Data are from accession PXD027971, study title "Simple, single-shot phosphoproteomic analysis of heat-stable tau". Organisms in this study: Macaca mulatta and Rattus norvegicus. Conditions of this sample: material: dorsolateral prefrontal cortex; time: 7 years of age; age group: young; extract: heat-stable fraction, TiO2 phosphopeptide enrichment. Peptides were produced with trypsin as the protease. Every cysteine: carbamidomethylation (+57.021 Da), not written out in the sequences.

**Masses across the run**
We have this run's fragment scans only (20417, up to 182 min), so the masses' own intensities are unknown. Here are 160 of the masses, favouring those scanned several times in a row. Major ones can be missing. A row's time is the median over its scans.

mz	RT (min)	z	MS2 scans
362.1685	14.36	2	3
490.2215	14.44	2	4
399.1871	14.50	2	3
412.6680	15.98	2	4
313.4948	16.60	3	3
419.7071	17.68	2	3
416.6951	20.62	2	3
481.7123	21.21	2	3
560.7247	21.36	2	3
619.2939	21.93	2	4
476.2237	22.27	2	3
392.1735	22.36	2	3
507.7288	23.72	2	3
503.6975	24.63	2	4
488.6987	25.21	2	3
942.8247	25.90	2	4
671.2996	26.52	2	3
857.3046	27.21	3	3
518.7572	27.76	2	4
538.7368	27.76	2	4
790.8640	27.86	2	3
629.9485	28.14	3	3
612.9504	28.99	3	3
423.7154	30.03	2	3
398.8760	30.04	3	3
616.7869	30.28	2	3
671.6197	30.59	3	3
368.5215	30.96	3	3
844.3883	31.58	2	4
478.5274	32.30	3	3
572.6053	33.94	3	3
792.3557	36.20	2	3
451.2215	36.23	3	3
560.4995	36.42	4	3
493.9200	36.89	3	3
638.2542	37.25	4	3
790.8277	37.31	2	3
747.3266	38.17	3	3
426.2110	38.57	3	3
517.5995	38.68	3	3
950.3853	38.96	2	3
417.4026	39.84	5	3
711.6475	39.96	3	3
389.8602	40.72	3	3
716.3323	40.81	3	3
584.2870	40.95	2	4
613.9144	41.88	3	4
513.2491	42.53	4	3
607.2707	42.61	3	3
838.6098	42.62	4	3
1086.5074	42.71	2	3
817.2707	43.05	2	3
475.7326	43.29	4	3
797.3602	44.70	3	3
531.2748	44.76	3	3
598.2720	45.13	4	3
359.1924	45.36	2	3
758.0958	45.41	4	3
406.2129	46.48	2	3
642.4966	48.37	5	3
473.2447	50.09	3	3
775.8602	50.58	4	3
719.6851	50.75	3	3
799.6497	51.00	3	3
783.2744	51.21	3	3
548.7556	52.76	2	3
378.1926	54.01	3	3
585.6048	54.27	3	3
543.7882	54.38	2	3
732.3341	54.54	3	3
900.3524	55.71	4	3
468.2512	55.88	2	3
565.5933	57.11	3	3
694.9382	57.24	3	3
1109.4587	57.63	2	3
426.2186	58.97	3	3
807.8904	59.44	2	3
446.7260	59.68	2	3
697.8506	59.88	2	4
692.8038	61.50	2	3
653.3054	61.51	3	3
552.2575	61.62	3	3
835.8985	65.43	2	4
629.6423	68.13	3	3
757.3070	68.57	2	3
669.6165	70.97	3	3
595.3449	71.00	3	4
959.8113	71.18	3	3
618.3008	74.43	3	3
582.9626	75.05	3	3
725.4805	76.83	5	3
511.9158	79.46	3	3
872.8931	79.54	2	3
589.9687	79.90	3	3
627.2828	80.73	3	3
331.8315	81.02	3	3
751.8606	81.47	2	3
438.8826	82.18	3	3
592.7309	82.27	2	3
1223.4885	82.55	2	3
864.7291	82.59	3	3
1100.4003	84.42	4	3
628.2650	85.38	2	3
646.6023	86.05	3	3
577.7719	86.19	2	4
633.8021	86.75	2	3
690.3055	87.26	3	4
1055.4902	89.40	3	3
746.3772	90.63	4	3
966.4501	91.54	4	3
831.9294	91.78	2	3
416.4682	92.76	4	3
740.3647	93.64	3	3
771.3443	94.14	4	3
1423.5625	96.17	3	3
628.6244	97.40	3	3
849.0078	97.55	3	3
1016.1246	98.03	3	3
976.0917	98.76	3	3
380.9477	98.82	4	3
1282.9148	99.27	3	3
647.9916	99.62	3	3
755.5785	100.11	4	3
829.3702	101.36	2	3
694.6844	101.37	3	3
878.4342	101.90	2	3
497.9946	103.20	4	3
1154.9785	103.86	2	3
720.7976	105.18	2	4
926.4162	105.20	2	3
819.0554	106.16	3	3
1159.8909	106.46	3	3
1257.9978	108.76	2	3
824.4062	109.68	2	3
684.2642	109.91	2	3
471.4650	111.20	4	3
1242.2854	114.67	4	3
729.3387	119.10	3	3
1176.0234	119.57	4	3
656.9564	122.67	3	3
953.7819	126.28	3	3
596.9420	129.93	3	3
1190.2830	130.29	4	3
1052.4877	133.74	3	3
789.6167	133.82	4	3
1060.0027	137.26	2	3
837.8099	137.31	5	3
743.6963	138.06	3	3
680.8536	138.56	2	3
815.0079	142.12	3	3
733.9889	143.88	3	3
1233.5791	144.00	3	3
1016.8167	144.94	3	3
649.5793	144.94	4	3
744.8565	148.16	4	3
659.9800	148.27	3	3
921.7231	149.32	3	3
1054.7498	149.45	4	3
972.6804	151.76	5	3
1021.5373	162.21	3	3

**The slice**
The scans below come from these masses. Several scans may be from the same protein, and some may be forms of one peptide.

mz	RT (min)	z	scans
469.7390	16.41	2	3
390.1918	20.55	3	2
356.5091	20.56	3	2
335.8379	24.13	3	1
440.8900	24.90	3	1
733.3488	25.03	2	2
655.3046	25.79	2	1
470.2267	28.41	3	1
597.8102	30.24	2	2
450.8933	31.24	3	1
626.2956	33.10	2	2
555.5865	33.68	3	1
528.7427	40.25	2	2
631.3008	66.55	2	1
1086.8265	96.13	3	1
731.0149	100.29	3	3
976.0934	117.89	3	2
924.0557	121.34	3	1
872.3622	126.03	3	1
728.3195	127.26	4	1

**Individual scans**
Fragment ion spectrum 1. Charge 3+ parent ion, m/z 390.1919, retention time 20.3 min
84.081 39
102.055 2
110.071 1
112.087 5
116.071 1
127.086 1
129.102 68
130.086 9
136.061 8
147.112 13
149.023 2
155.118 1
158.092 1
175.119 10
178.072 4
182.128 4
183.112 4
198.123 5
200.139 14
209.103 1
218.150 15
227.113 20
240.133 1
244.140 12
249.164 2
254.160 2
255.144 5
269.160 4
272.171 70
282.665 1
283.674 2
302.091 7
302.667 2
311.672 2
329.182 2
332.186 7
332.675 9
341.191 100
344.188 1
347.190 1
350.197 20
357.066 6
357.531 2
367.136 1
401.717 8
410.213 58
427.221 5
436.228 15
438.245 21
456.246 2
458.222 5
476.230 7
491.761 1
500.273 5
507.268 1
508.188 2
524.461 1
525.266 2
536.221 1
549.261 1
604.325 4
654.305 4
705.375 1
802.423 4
Fragment matches:
147.11 y1 +K
218.15 y2 +A
347.19 y3 +E
476.23 y4 +E
604.33 y5 +K
302.67 y5(2+)
705.38 y6 +T
802.42 y7 +P
401.72 y7(2+)
549.26 y9(2+) +KS(ph)
200.14 b2 +AK
367.14 b3 +S(ph)
129.10 y1-H2O
130.09 y1-NH3
329.18 y3-H2O
458.22 y4-H2O
344.19 y6-H2O(2+)
436.23 y8-H3PO4(2+)
500.27 y9-H3PO4(2+)
182.13 b2-H2O
183.11 b2-NH3
269.16 b3-H3PO4
427.22 b8-H3PO4(2+)
357.53 prec-H3PO4(3+)
456.25 internal-PTKE
84.08 immonium K-NH3
102.06 immonium E
Peptide: AKS(ph)PTKEEAK (prob. 99%)
Source protein: Neurofilament heavy polypeptide (NEFH, A0A5F7ZGF5)

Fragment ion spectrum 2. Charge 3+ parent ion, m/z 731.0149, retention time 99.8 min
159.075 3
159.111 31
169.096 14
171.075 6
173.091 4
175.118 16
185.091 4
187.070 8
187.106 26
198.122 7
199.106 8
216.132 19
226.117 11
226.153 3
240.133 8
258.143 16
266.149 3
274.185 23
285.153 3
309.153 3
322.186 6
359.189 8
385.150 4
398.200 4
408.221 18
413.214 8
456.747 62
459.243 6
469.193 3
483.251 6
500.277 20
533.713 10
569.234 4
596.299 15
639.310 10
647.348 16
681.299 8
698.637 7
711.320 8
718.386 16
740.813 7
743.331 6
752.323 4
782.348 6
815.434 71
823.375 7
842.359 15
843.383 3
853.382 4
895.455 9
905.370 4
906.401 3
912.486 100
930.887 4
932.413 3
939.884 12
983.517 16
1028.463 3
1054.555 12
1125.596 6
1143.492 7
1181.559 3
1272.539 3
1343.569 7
Fragment matches:
175.12 y1 +R
274.19 y2 +V
500.28 y4 +PE
647.35 y5 +F
718.39 y6 +A
815.43 y7 +P
408.22 y7(2+)
912.49 y8 +P
456.75 y8(2+)
983.52 y9 +A
1054.56 y10 +A
1125.60 y11 +A
187.11 b2 +SV
258.14 b3 +A
359.19 b4 +T
483.25 y4-NH3
895.46 y8-NH3
169.10 b2-H2O
240.13 b3-H2O
398.20 b5-H2O
596.30 b7-CH4SO
743.33 b8-H3PO4
1181.56 b13-H3PO4
159.11 a2
159.08 internal-TG
173.09 internal-AT
198.12 internal-PQ-CO
226.12 internal-PQ
266.15 internal-APP
413.21 internal-PPAF
639.31 internal-PPAFPE
Peptide: SVATGPM(ox)T(ph)PQAAAPPAFPEVR (prob. 99%)
Source protein: G protein regulated inducer of neurite outgrowth 1 (GPRIN1, F6Z5B6)

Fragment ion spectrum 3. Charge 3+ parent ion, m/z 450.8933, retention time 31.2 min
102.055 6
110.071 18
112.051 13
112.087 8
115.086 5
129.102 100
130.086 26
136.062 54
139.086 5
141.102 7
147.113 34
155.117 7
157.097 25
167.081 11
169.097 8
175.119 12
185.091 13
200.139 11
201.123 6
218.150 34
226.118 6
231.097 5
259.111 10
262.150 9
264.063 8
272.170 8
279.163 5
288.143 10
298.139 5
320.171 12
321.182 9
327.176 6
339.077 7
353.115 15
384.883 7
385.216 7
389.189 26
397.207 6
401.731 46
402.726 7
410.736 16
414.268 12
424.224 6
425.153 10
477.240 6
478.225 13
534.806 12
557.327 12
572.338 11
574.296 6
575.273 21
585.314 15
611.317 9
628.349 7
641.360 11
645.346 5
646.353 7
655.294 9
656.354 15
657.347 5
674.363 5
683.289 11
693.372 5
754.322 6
Fragment matches:
147.11 y1 +K
218.15 y2 +A
572.34 y5 +PEK
185.09 b2 +SP
129.10 y1-H2O
130.09 y1-NH3
200.14 y2-H2O
201.12 y2-NH3
641.36 y6-H3PO4
321.18 y6-H3PO4(2+)
534.81 y10-H3PO4(2+)
575.27 y10-NH3(2+)
167.08 b2-H2O
157.10 a2
298.14 internal-PAE
397.21 internal-PAEV
102.06 immonium E
Peptide: SPAEVKS(ph)PEKAK (prob. 90%)
Source protein: Neurofilament heavy polypeptide (NEFH, A0A5F7ZGF5)

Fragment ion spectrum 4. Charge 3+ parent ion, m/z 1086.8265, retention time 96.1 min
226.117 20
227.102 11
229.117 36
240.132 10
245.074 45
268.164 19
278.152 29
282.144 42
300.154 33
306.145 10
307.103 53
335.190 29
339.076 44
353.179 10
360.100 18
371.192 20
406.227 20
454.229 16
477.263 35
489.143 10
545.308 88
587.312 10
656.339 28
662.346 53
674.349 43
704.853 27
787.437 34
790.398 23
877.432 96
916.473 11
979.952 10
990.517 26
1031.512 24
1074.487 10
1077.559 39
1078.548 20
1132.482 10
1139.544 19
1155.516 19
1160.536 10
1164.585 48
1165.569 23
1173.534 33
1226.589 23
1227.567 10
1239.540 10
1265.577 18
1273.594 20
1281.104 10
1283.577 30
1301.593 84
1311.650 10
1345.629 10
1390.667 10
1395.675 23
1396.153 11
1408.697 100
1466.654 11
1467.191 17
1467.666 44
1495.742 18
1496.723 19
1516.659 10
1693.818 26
Fragment matches:
335.19 y3 +TSK
406.23 y4 +A
477.26 y5 +A
662.35 y7 +GQ
790.40 y8 +Q
877.43 y9 +S
990.52 y10 +L
1077.56 y11 +S
1164.59 y12 +S
1311.65 y13 +F
1408.70 y14 +P
704.85 y14(2+)
1495.74 y15 +S
1693.82 y17 +PT
229.12 b2 +EV
300.15 b3 +A
371.19 b4 +A
1173.53 b11
1301.59 b12 +Q
587.31 y6-H2O
1395.68 y27-H3PO4(2+)
282.14 b3-H2O
353.18 b4-H2O
454.23 b5-H2O
1155.52 b11-H2O
1283.58 b12-H2O
1467.67 b14-H3PO4
1273.59 a12
226.12 internal-QP
245.07 internal-ED
Peptide: EVAATEEDATRQPS(ph)PTSPFSSLSQGQAATSK (prob. 75%) or EVAATEEDATRQPSPTS(ph)PFSSLSQGQAATSK (prob. 10%)
Source protein: LIM domain only protein 7 isoform 2 (LMO7, H9FUD1)

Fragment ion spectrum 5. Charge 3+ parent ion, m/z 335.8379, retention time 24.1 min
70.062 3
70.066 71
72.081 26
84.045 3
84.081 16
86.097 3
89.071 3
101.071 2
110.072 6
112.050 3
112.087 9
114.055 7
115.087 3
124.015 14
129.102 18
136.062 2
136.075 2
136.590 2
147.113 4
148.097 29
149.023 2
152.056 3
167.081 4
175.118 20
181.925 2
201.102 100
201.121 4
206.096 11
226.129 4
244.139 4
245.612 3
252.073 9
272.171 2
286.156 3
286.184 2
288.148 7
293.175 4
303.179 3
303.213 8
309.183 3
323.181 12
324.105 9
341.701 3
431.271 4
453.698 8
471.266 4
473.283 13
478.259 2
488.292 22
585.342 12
Fragment matches:
175.12 y1 +R
303.21 y2 +K
431.27 y3 +Q
488.29 y4 +G
585.34 y5 +P
293.18 y5(2+)
341.70 y6(2+) +P
324.11 b2 +RS(ph)
286.18 y2-NH3
471.27 y4-NH3
226.13 b2-H3PO4
323.18 b3-H3PO4
303.18 prec-H3PO4(3+)
70.07 immonium P
84.05 immonium Q-NH3
84.08 immonium K-NH3
101.07 immonium Q
112.09 immonium R-NH3
Peptide: RS(ph)PPGQKR (prob. 99%)
Source protein: Mismatch repair endonuclease PMS2 (PMS2, F7DP36)

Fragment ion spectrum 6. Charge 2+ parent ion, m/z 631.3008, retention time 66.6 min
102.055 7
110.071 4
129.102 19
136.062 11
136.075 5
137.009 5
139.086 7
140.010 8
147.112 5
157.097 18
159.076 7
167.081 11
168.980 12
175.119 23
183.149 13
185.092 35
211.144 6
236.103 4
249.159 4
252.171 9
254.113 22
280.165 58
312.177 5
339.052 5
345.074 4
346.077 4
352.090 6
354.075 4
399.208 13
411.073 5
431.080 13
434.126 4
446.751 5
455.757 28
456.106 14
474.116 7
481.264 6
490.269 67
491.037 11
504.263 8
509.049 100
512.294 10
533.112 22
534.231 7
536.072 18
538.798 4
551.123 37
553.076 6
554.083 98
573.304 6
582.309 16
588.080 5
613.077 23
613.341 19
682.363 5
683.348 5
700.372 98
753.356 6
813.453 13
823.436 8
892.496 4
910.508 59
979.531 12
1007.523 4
Fragment matches:
175.12 y1 +R
312.18 y2 +H
399.21 y3 +S
512.29 y4 +L
613.34 y5 +T
700.37 y6 +S
813.45 y7 +I
910.51 y8 +P
455.76 y8(2+)
185.09 b2 +SP
352.09 b3 +S(ph)
682.36 y6-H2O
683.35 y6-NH3
892.50 y8-H2O
446.75 y8-H2O(2+)
979.53 y9-H3PO4
490.27 y9-H3PO4(2+)
538.80 y10-H3PO4(2+)
167.08 b2-H2O
254.11 b3-H3PO4
157.10 a2
582.31 prec-H3PO4(2+)
183.15 internal-PI-CO
211.14 internal-PI
110.07 immonium H
Peptide: SPS(ph)PISTLSHR (prob. 99%)
Source protein: Metabotropic glutamate receptor 5 (GRM5, F6SR09)

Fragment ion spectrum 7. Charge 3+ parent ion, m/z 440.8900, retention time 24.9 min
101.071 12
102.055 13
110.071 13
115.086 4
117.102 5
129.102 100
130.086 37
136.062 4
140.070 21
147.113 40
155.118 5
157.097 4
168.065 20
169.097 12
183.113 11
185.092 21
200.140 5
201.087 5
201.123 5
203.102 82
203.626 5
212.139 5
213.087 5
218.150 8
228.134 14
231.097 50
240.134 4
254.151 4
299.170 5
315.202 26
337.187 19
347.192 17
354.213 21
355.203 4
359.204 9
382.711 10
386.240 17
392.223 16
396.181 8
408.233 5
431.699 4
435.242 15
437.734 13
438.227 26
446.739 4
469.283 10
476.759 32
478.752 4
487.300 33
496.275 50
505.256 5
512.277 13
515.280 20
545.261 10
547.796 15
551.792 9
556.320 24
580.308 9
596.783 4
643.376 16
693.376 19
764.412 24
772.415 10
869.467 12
Fragment matches:
147.11 y1 +K
218.15 y2 +A
315.20 y3 +P
386.24 y4 +A
515.28 y5 +E
643.38 y6 +K
772.42 y7 +E
869.47 y8 +P
435.24 y8(2+)
596.78 y11(2+) +AAT(ph)
200.14 b2 +KA
129.10 y1-H2O
130.09 y1-NH3
201.12 y2-NH3
476.76 y9-H3PO4(2+)
512.28 y10-H3PO4(2+)
547.80 y11-H3PO4(2+)
183.11 b2-NH3
254.15 b3-NH3
354.21 b4-H3PO4
580.31 b6-H3PO4
408.23 prec-H3PO4(3+)
240.13 internal-APA
102.06 immonium E
Peptide: KAAT(ph)PEKEAPAK (prob. 99%)
Source protein: Neurofilament heavy polypeptide (NEFH, A0A5F7ZGF5)

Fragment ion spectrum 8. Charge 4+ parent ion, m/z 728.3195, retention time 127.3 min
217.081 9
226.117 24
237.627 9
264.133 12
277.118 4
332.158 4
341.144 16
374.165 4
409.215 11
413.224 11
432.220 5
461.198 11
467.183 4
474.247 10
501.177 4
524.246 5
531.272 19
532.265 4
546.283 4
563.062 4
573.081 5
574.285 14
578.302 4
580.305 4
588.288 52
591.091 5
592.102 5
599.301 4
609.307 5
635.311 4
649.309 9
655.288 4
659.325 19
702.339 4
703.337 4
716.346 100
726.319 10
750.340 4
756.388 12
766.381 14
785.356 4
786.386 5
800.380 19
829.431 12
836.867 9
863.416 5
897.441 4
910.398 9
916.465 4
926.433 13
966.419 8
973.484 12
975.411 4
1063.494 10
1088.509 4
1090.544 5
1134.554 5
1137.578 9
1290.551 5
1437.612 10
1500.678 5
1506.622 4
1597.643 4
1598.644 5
Fragment matches:
474.25 y4
237.63 y4(2+)
531.27 y5 +G
588.29 y6 +G
659.33 y7 +A
716.35 y8 +G
829.43 y9 +L
916.47 y10 +S
973.48 y11 +G
1088.51 y12 +D
1290.55 b12
1437.61 b13 +F
1597.64 b14 +C
750.34 b14-H3PO4(2+)
226.12 internal-PQ
341.14 internal-PQD
501.18 internal-CPQD
1598.64 b14 13C
Peptide: DSS(ph)PPGPRPTAFFCPQDGSLGAGGPAMR (prob. 55%) or DS(ph)SPPGPRPTAFFCPQDGSLGAGGPAMR (prob. 20%) or DSSPPGPRPT(ph)AFFCPQDGSLGAGGPAMR (prob. 10%)
Source protein: G protein regulated inducer of neurite outgrowth 1 (GPRIN1, F6Z5B6)

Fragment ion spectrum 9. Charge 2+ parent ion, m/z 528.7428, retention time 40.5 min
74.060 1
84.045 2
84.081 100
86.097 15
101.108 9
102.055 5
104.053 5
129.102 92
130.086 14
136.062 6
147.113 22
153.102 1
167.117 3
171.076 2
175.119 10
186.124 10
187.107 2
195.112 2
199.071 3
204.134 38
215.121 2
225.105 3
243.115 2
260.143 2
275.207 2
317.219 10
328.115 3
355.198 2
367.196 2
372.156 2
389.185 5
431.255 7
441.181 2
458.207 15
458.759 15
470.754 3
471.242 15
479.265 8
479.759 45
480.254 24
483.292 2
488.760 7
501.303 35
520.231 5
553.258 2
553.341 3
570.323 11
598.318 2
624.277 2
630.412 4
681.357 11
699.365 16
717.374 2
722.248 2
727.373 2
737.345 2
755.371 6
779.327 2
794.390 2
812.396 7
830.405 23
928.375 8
Fragment matches:
147.11 y1 +K
204.13 y2 +G
317.22 y3 +L
501.30 y5 +PS
928.38 y8 +MES(ph)
260.14 b2 +KM
389.19 b3 +E
129.10 y1-H2O
130.09 y1-NH3
186.12 y2-H2O
187.11 y2-NH3
483.29 y5-H2O
570.32 y6-H3PO4
699.37 y7-H3PO4
779.33 y7-H2O
830.41 y8-H3PO4
243.12 b2-NH3
372.16 b3-NH3
458.21 b4-H3PO4
755.37 b7-H3PO4
812.40 b8-H3PO4
101.11 a1
479.76 prec-H3PO4(2+)
520.23 prec-NH3(2+)
355.20 internal-PSLG
84.05 immonium E-H2O
84.08 immonium K-NH3
86.10 immonium L/I
102.06 immonium E
104.05 immonium M
Peptide: KMES(ph)PSLGK (prob. 99%)
Source protein: G protein regulated inducer of neurite outgrowth 1 (GPRIN1, F6Z5B6)

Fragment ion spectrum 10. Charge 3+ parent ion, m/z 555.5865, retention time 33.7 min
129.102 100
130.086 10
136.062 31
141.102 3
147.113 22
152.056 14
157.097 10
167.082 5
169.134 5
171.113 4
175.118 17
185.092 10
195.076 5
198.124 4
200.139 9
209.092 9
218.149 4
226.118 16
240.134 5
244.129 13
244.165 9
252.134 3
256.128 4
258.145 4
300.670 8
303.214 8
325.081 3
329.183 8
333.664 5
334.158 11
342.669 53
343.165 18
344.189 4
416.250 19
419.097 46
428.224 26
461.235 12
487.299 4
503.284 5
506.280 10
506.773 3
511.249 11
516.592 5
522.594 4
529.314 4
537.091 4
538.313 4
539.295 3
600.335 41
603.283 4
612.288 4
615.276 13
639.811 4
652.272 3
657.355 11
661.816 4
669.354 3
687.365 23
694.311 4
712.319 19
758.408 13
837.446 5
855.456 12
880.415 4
Fragment matches:
147.11 y1 +K
218.15 y2 +A
416.25 y4 +PT
503.28 y5 +S
600.34 y6 +P
300.67 y6(2+)
687.37 y7 +S
758.41 y8 +A
855.46 y9 +P
344.19 b3 +KSQ
129.10 y1-H2O
130.09 y1-NH3
200.14 y2-H2O
669.35 y7-H2O
837.45 y9-H2O
198.12 b2-H2O
615.28 b6-H3PO4
712.32 b7-H3PO4
880.42 b9-H3PO4
256.13 internal-PAS
Peptide: KSQSDS(ph)PPASPSPTAK (prob. 80%) or KSQS(ph)DSPPASPSPTAK (prob. 5%)
Source protein: Protein phosphatase 1, regulatory subunit 12B (Ppp1r12b, A0A8I6GIK9, Rattus norvegicus)

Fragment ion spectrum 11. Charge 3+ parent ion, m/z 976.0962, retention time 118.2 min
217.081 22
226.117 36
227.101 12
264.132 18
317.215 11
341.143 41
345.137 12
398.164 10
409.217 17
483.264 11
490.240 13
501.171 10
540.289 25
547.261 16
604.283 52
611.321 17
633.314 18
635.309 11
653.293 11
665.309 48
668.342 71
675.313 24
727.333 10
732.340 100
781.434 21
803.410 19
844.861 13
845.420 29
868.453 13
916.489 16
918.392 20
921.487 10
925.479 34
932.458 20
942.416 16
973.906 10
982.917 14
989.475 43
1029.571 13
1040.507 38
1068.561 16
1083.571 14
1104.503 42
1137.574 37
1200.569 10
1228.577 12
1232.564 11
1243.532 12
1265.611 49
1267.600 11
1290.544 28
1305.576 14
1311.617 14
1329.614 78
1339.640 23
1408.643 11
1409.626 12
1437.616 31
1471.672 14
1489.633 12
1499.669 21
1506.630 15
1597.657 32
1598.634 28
Fragment matches:
490.24 y4
547.26 y5 +G
604.28 y6 +G
675.31 y7 +A
732.34 y8 +G
845.42 y9 +L
932.46 y10 +S
989.48 y11 +G
1104.50 y12 +D
1232.56 y13 +Q
1329.61 y14 +P
665.31 y14(2+)
1489.63 y15 +C
1290.54 b12
1437.62 b13 +F
1597.66 b14 +C
483.26 y5-CH4SO
611.32 y7-CH4SO
668.34 y8-CH4SO
868.45 y10-CH4SO
925.48 y11-CH4SO
1040.51 y12-CH4SO
1265.61 y14-CH4SO
1311.62 y14-H2O
633.31 y14-CH4SO(2+)
1339.64 b13-H3PO4
1499.67 b14-H3PO4
226.12 internal-PQ
341.14 internal-PQD
398.16 internal-PQDG
501.17 internal-CPQD
Peptide: DSS(ph)PPGPRPTAFFCPQDGSLGAGGPAM(ox)R (prob. 55%) or DS(ph)SPPGPRPTAFFCPQDGSLGAGGPAM(ox)R (prob. 25%) or DSSPPGPRPT(ph)AFFCPQDGSLGAGGPAM(ox)R (prob. 10%)
Source protein: G protein regulated inducer of neurite outgrowth 1 (GPRIN1, F6Z5B6)

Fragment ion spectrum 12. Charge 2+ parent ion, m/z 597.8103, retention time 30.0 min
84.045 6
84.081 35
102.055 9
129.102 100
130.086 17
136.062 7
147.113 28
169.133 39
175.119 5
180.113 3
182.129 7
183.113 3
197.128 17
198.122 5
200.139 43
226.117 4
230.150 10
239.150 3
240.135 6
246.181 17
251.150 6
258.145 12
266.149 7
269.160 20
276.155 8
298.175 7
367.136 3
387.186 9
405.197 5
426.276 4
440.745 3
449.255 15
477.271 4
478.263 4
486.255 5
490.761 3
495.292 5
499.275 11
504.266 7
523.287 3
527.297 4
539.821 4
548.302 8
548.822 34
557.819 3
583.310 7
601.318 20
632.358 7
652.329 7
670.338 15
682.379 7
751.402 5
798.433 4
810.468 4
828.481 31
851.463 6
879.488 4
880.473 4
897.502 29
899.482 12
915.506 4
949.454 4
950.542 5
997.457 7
Fragment matches:
147.11 y1 +K
246.18 y2 +V
504.27 y4 +EE
632.36 y5 +K
828.48 y7 +PV
200.14 b2 +AK
367.14 b3 +S(ph)
129.10 y1-H2O
130.09 y1-NH3
486.26 y4-H2O
810.47 y7-H2O
897.50 y8-H3PO4
449.26 y8-H3PO4(2+)
182.13 b2-H2O
183.11 b2-NH3
269.16 b3-H3PO4
851.46 b8-H3PO4
548.82 prec-H3PO4(2+)
387.19 internal-KEE
583.31 internal-PVKEE
682.38 internal-PVKEEV
84.05 immonium E-H2O
84.08 immonium K-NH3
102.06 immonium E
Peptide: AKS(ph)PVKEEVK (prob. 99%)
Source protein: Neurofilament heavy polypeptide (NEFH, A0A5F7ZGF5)

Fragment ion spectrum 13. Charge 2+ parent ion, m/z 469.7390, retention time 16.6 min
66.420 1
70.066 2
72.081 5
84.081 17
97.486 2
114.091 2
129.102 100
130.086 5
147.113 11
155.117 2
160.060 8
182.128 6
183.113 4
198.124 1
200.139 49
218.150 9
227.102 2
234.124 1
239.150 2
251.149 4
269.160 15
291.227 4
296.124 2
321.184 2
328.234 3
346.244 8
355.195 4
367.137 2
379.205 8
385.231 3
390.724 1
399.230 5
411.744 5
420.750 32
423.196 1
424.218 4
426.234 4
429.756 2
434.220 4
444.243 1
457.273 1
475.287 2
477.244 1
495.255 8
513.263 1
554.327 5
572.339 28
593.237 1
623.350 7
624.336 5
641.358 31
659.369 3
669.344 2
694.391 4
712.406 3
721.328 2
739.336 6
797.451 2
Fragment matches:
147.11 y1 +K
218.15 y2 +A
346.24 y3 +K
475.29 y4 +E
572.34 y5 +P
739.34 y6 +S(ph)
434.22 y7(2+) +K
200.14 b2 +AK
367.14 b3 +S(ph)
593.24 b5 +PE
721.33 b6 +K
129.10 y1-H2O
130.09 y1-NH3
328.23 y3-H2O
457.27 y4-H2O
554.33 y5-H2O
641.36 y6-H3PO4
321.18 y6-H3PO4(2+)
385.23 y7-H3PO4(2+)
182.13 b2-H2O
183.11 b2-NH3
269.16 b3-H3PO4
495.26 b5-H3PO4
623.35 b6-H3PO4
694.39 b7-H3PO4
420.75 prec-H3PO4(2+)
227.10 internal-PE
355.20 internal-PEK
426.23 internal-PEKA
70.07 immonium P
84.08 immonium K-NH3
Peptide: AKS(ph)PEKAK (prob. 99%)
Source protein: Neurofilament heavy polypeptide (NEFH, A0A5F7ZGF5)

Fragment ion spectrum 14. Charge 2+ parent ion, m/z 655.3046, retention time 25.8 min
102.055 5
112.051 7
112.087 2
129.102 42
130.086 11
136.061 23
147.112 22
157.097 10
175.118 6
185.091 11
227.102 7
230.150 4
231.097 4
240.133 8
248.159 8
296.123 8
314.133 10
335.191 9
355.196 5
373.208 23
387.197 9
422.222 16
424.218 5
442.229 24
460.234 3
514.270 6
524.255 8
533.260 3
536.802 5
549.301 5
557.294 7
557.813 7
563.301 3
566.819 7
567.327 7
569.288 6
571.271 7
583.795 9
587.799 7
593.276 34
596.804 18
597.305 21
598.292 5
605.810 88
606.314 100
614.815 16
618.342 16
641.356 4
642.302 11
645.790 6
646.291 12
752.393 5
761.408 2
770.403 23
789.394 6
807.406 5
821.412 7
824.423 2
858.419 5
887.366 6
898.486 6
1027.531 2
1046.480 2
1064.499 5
Fragment matches:
147.11 y1 +K
373.21 y3 +PE
185.09 b2 +SP
314.13 b3 +E
442.23 b4 +K
571.27 b5 +E
642.30 b6 +A
770.40 b7 +K
129.10 y1-H2O
130.09 y1-NH3
355.20 y3-H2O
641.36 y6-H3PO4
1027.53 y9-H3PO4
514.27 y9-H3PO4(2+)
296.12 b3-H2O
424.22 b4-H2O
752.39 b7-H2O
533.26 b10-H3PO4(2+)
157.10 a2
606.31 prec-H3PO4(2+)
646.29 prec-H2O(2+)
102.06 immonium E
Peptide: SPEKEAKS(ph)PEK (prob. 98%)
Source protein: Neurofilament heavy polypeptide (NEFH, A0A5F7ZGF5)

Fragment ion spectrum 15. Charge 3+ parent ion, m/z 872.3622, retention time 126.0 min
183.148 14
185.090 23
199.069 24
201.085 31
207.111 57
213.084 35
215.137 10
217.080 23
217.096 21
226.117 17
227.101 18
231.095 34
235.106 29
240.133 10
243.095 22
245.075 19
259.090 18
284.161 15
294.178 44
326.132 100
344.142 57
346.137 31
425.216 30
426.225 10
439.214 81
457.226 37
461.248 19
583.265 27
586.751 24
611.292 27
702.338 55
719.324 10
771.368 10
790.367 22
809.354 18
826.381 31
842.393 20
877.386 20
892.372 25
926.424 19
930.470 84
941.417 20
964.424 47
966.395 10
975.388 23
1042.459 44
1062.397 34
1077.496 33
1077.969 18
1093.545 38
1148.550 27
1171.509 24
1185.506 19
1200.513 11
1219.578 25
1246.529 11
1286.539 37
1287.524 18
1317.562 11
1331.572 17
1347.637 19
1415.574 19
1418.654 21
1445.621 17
Fragment matches:
294.18 y2 +FK
425.22 y3 +M
611.29 y4 +W
826.38 y6 +NT
941.42 y7 +D
1042.46 y8 +T
1171.51 y9 +E
1286.54 y10 +D
1415.57 y11 +E
235.11 b2 +FS
1200.51 b10
809.35 y6-NH3
966.40 y15-NH3(2+)
1077.50 y18-H3PO4(2+)
1185.51 y20-H3PO4(2+)
217.10 b2-H2O
346.14 b3-H2O
892.37 b8-H3PO4
207.11 a2
Peptide: FSESESRS(ph)PLEDETDNTWMFK (prob. 70%) or FSESES(ph)RSPLEDETDNTWMFK (prob. 15%) or FSES(ph)ESRSPLEDETDNTWMFK (prob. 10%)
Source protein: Tankyrase 1-binding protein C-terminal domain-containing protein (EGK_02883, G7N3G3)

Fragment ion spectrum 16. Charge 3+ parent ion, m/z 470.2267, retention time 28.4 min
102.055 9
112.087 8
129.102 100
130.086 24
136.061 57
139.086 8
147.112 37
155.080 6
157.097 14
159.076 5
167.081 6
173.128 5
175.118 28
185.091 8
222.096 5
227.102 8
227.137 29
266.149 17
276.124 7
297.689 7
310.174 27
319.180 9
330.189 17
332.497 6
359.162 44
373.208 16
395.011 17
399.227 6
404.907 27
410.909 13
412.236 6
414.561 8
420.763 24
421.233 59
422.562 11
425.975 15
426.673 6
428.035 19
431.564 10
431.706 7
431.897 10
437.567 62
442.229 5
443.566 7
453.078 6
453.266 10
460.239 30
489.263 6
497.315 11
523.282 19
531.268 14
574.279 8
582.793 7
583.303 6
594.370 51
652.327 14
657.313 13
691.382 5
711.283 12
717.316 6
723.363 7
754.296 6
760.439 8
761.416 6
Fragment matches:
147.11 y1 +K
373.21 y3 +PE
460.24 y4 +S
330.19 y6(2+) +AK
523.28 y9(2+) +KEE
414.56 y11(3+) +PV
129.10 y1-H2O
130.09 y1-NH3
442.23 y4-H2O
167.08 b2-H3PO4
266.15 b3-H3PO4
652.33 b6-H3PO4
723.36 b7-H3PO4
582.79 b11-H3PO4(2+)
437.57 prec-H3PO4(3+)
583.30 internal-PVKEE
102.06 immonium E
Peptide: S(ph)PVKEEAKSPEK (prob. 99%)
Source protein: Neurofilament heavy polypeptide (NEFH, A0A5F7ZGF5)

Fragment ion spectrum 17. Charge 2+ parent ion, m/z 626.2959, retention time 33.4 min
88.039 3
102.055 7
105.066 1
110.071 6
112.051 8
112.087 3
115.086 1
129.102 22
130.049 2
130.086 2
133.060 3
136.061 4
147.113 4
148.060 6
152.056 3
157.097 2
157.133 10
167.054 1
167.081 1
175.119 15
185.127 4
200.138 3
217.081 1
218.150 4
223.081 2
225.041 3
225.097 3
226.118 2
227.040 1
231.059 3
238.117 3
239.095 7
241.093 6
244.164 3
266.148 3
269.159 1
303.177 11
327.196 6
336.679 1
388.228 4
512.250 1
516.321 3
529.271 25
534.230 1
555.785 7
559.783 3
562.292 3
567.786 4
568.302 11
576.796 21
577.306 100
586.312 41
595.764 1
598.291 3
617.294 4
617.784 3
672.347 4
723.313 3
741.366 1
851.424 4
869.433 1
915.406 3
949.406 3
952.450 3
Fragment matches:
175.12 y1 +R
303.18 y3 +GA
529.27 y5 +PE
534.23 y10(2+)
185.13 b2 +AL
723.31 b7
949.41 b9 +PE
598.29 y6-H3PO4
851.42 b9-H3PO4
157.13 a2
577.31 prec-H3PO4(2+)
617.78 prec-NH3(2+)
102.06 immonium E
112.09 immonium R-NH3
Peptide: ALGSARS(ph)PEGAR (prob. 85%) or ALGS(ph)ARSPEGAR (prob. 5%)
Source protein: G protein regulated inducer of neurite outgrowth 1 (GPRIN1, F6Z5B6)

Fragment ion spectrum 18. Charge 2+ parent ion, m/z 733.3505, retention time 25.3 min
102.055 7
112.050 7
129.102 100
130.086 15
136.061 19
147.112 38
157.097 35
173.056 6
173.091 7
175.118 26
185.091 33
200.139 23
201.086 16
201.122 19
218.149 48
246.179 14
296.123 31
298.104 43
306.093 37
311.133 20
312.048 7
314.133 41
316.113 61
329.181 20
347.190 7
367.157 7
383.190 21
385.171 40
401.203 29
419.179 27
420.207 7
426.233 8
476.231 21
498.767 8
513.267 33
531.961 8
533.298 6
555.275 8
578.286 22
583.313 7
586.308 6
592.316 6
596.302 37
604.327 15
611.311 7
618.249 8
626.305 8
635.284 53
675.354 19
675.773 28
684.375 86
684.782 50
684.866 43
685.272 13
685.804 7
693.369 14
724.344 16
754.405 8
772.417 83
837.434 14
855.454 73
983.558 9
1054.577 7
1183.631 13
Fragment matches:
147.11 y1 +K
218.15 y2 +A
347.19 y3 +E
476.23 y4 +E
604.33 y5 +K
772.42 y7 +PA
185.09 b2 +SP
314.13 b3 +E
385.17 b4 +A
513.27 b5 +K
129.10 y1-H2O
130.09 y1-NH3
200.14 y2-H2O
201.12 y2-NH3
329.18 y3-H2O
754.41 y7-H2O
855.45 y8-H3PO4
1054.58 y10-H3PO4
1183.63 y11-H3PO4
592.32 y11-H3PO4(2+)
296.12 b3-H2O
367.16 b4-H2O
596.30 b6-H3PO4
611.31 b12-H3PO4(2+)
157.10 a2
724.34 prec-H2O(2+)
173.09 internal-EA-CO
201.09 internal-EA
426.23 internal-PEAK
555.28 internal-PAKEE
102.06 immonium E
Peptide: SPEAKT(ph)PAKEEAK (prob. 99%)
Source protein: Neurofilament heavy polypeptide (NEFH, A0A5F7ZGF5)

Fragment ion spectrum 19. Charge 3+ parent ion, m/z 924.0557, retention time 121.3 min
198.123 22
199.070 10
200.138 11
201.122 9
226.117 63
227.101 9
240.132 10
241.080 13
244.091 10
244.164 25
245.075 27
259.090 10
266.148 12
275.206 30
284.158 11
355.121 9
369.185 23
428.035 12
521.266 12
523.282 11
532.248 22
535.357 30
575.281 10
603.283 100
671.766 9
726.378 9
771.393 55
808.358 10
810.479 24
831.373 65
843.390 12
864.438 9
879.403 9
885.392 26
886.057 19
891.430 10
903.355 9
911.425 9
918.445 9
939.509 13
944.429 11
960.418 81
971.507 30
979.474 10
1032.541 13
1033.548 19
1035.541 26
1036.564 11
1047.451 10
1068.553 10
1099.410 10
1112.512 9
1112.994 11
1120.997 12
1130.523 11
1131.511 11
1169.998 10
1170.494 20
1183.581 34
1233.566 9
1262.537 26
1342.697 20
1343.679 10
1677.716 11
Fragment matches:
275.21 y2 +KK
535.36 y4 +FI
810.48 y6 +FQ
939.51 y7 +E
1068.55 y8 +E
1183.58 y9 +D
369.19 b3 +RPD
532.25 b4 +Y
603.28 b5 +A
831.37 b7 +PM
960.42 b8 +E
1047.45 b9 +S
Peptide: RPDYAPMESS(ph)DEEDEEFQFIKK (prob. 95%)
Source protein: Microfibril associated protein 1 (MFAP1, G7MX16)

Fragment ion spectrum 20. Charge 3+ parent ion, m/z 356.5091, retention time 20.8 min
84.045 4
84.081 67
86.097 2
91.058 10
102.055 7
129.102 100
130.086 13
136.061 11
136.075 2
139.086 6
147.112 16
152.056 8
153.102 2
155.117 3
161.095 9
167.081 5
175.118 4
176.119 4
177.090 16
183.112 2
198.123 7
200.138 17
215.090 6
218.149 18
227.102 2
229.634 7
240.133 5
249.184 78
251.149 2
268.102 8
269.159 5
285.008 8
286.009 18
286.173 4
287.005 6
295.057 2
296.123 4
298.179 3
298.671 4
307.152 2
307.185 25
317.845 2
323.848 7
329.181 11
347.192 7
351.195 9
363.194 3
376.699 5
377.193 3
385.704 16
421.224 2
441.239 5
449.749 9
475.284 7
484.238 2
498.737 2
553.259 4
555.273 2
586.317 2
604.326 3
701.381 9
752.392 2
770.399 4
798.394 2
Fragment matches:
147.11 y1 +K
218.15 y2 +A
347.19 y3 +E
475.28 y4 +K
604.33 y5 +E
701.38 y6 +P
351.20 y6(2+)
498.74 y8(2+) +KS(ph)
200.14 b2 +AK
129.10 y1-H2O
130.09 y1-NH3
329.18 y3-H2O
229.63 y4-NH3(2+)
586.32 y5-H2O
770.40 y7-H3PO4
385.70 y7-H3PO4(2+)
449.75 y8-H3PO4(2+)
183.11 b2-NH3
269.16 b3-H3PO4
752.39 b7-H3PO4
376.70 b7-H3PO4(2+)
323.85 prec-H3PO4(3+)
484.24 internal-PEKE
555.27 internal-PEKEA
84.05 immonium E-H2O
84.08 immonium K-NH3
102.06 immonium E
Peptide: AKS(ph)PEKEAK (prob. 99%)
Source protein: Neurofilament heavy polypeptide (NEFH, A0A5F7ZGF5)

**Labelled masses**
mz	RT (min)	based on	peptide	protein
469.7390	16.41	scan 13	AKS(ph)PEKAK	NEFH
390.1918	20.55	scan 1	AKS(ph)PTKEEAK	NEFH
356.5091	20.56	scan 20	AKS(ph)PEKEAK	NEFH
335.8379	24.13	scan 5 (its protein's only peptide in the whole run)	RS(ph)PPGQKR	PMS2 (rests on one peptide)
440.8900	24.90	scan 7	KAAT(ph)PEKEAPAK	NEFH
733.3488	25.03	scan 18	SPEAKT(ph)PAKEEAK	NEFH
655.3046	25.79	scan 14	SPEKEAKS(ph)PEK	NEFH
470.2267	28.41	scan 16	S(ph)PVKEEAKSPEK	NEFH
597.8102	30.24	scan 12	AKS(ph)PVKEEVK	NEFH
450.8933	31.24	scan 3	SPAEVKS(ph)PEKAK	NEFH
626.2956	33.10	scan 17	ALGSARS(ph)PEGAR (site uncertain)	GPRIN1
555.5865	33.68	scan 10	KSQSDS(ph)PPASPSPTAK (site uncertain)	Ppp1r12b
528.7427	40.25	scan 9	KMES(ph)PSLGK	GPRIN1
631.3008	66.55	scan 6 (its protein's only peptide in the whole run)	SPS(ph)PISTLSHR	GRM5 (rests on one peptide)
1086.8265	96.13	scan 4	EVAATEEDATRQPS(ph)PTSPFSSLSQGQAATSK (site uncertain)	LMO7
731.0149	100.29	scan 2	SVATGPM(ox)T(ph)PQAAAPPAFPEVR	GPRIN1
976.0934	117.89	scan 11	DSS(ph)PPGPRPTAFFCPQDGSLGAGGPAM(ox)R (site uncertain)	GPRIN1
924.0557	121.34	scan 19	RPDYAPMESS(ph)DEEDEEFQFIKK	MFAP1
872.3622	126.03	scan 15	FSESESRS(ph)PLEDETDNTWMFK (site uncertain)	Tankyrase 1-binding protein C-terminal domain-containing protein (G7N3G3)
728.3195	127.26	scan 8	DSS(ph)PPGPRPTAFFCPQDGSLGAGGPAMR (site uncertain)	GPRIN1

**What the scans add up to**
- Scans 1, 3, 7, 12, 13, 14, 16, 18 and 20: 9 peptides of Neurofilament heavy polypeptide (NEFH, A0A5F7ZGF5). These scans cover residues 540-551, 598-605, 624-633, 638-650, 653-664, 760-772, 782-791 and 897-908 of its 1017 residues.
- Scans 2, 8, 9, 11 and 17: 4 peptides of G protein regulated inducer of neurite outgrowth 1 (GPRIN1, F6Z5B6). These scans cover residues 16-43, 651-659, 681-692 and 824-844 of its 962 residues.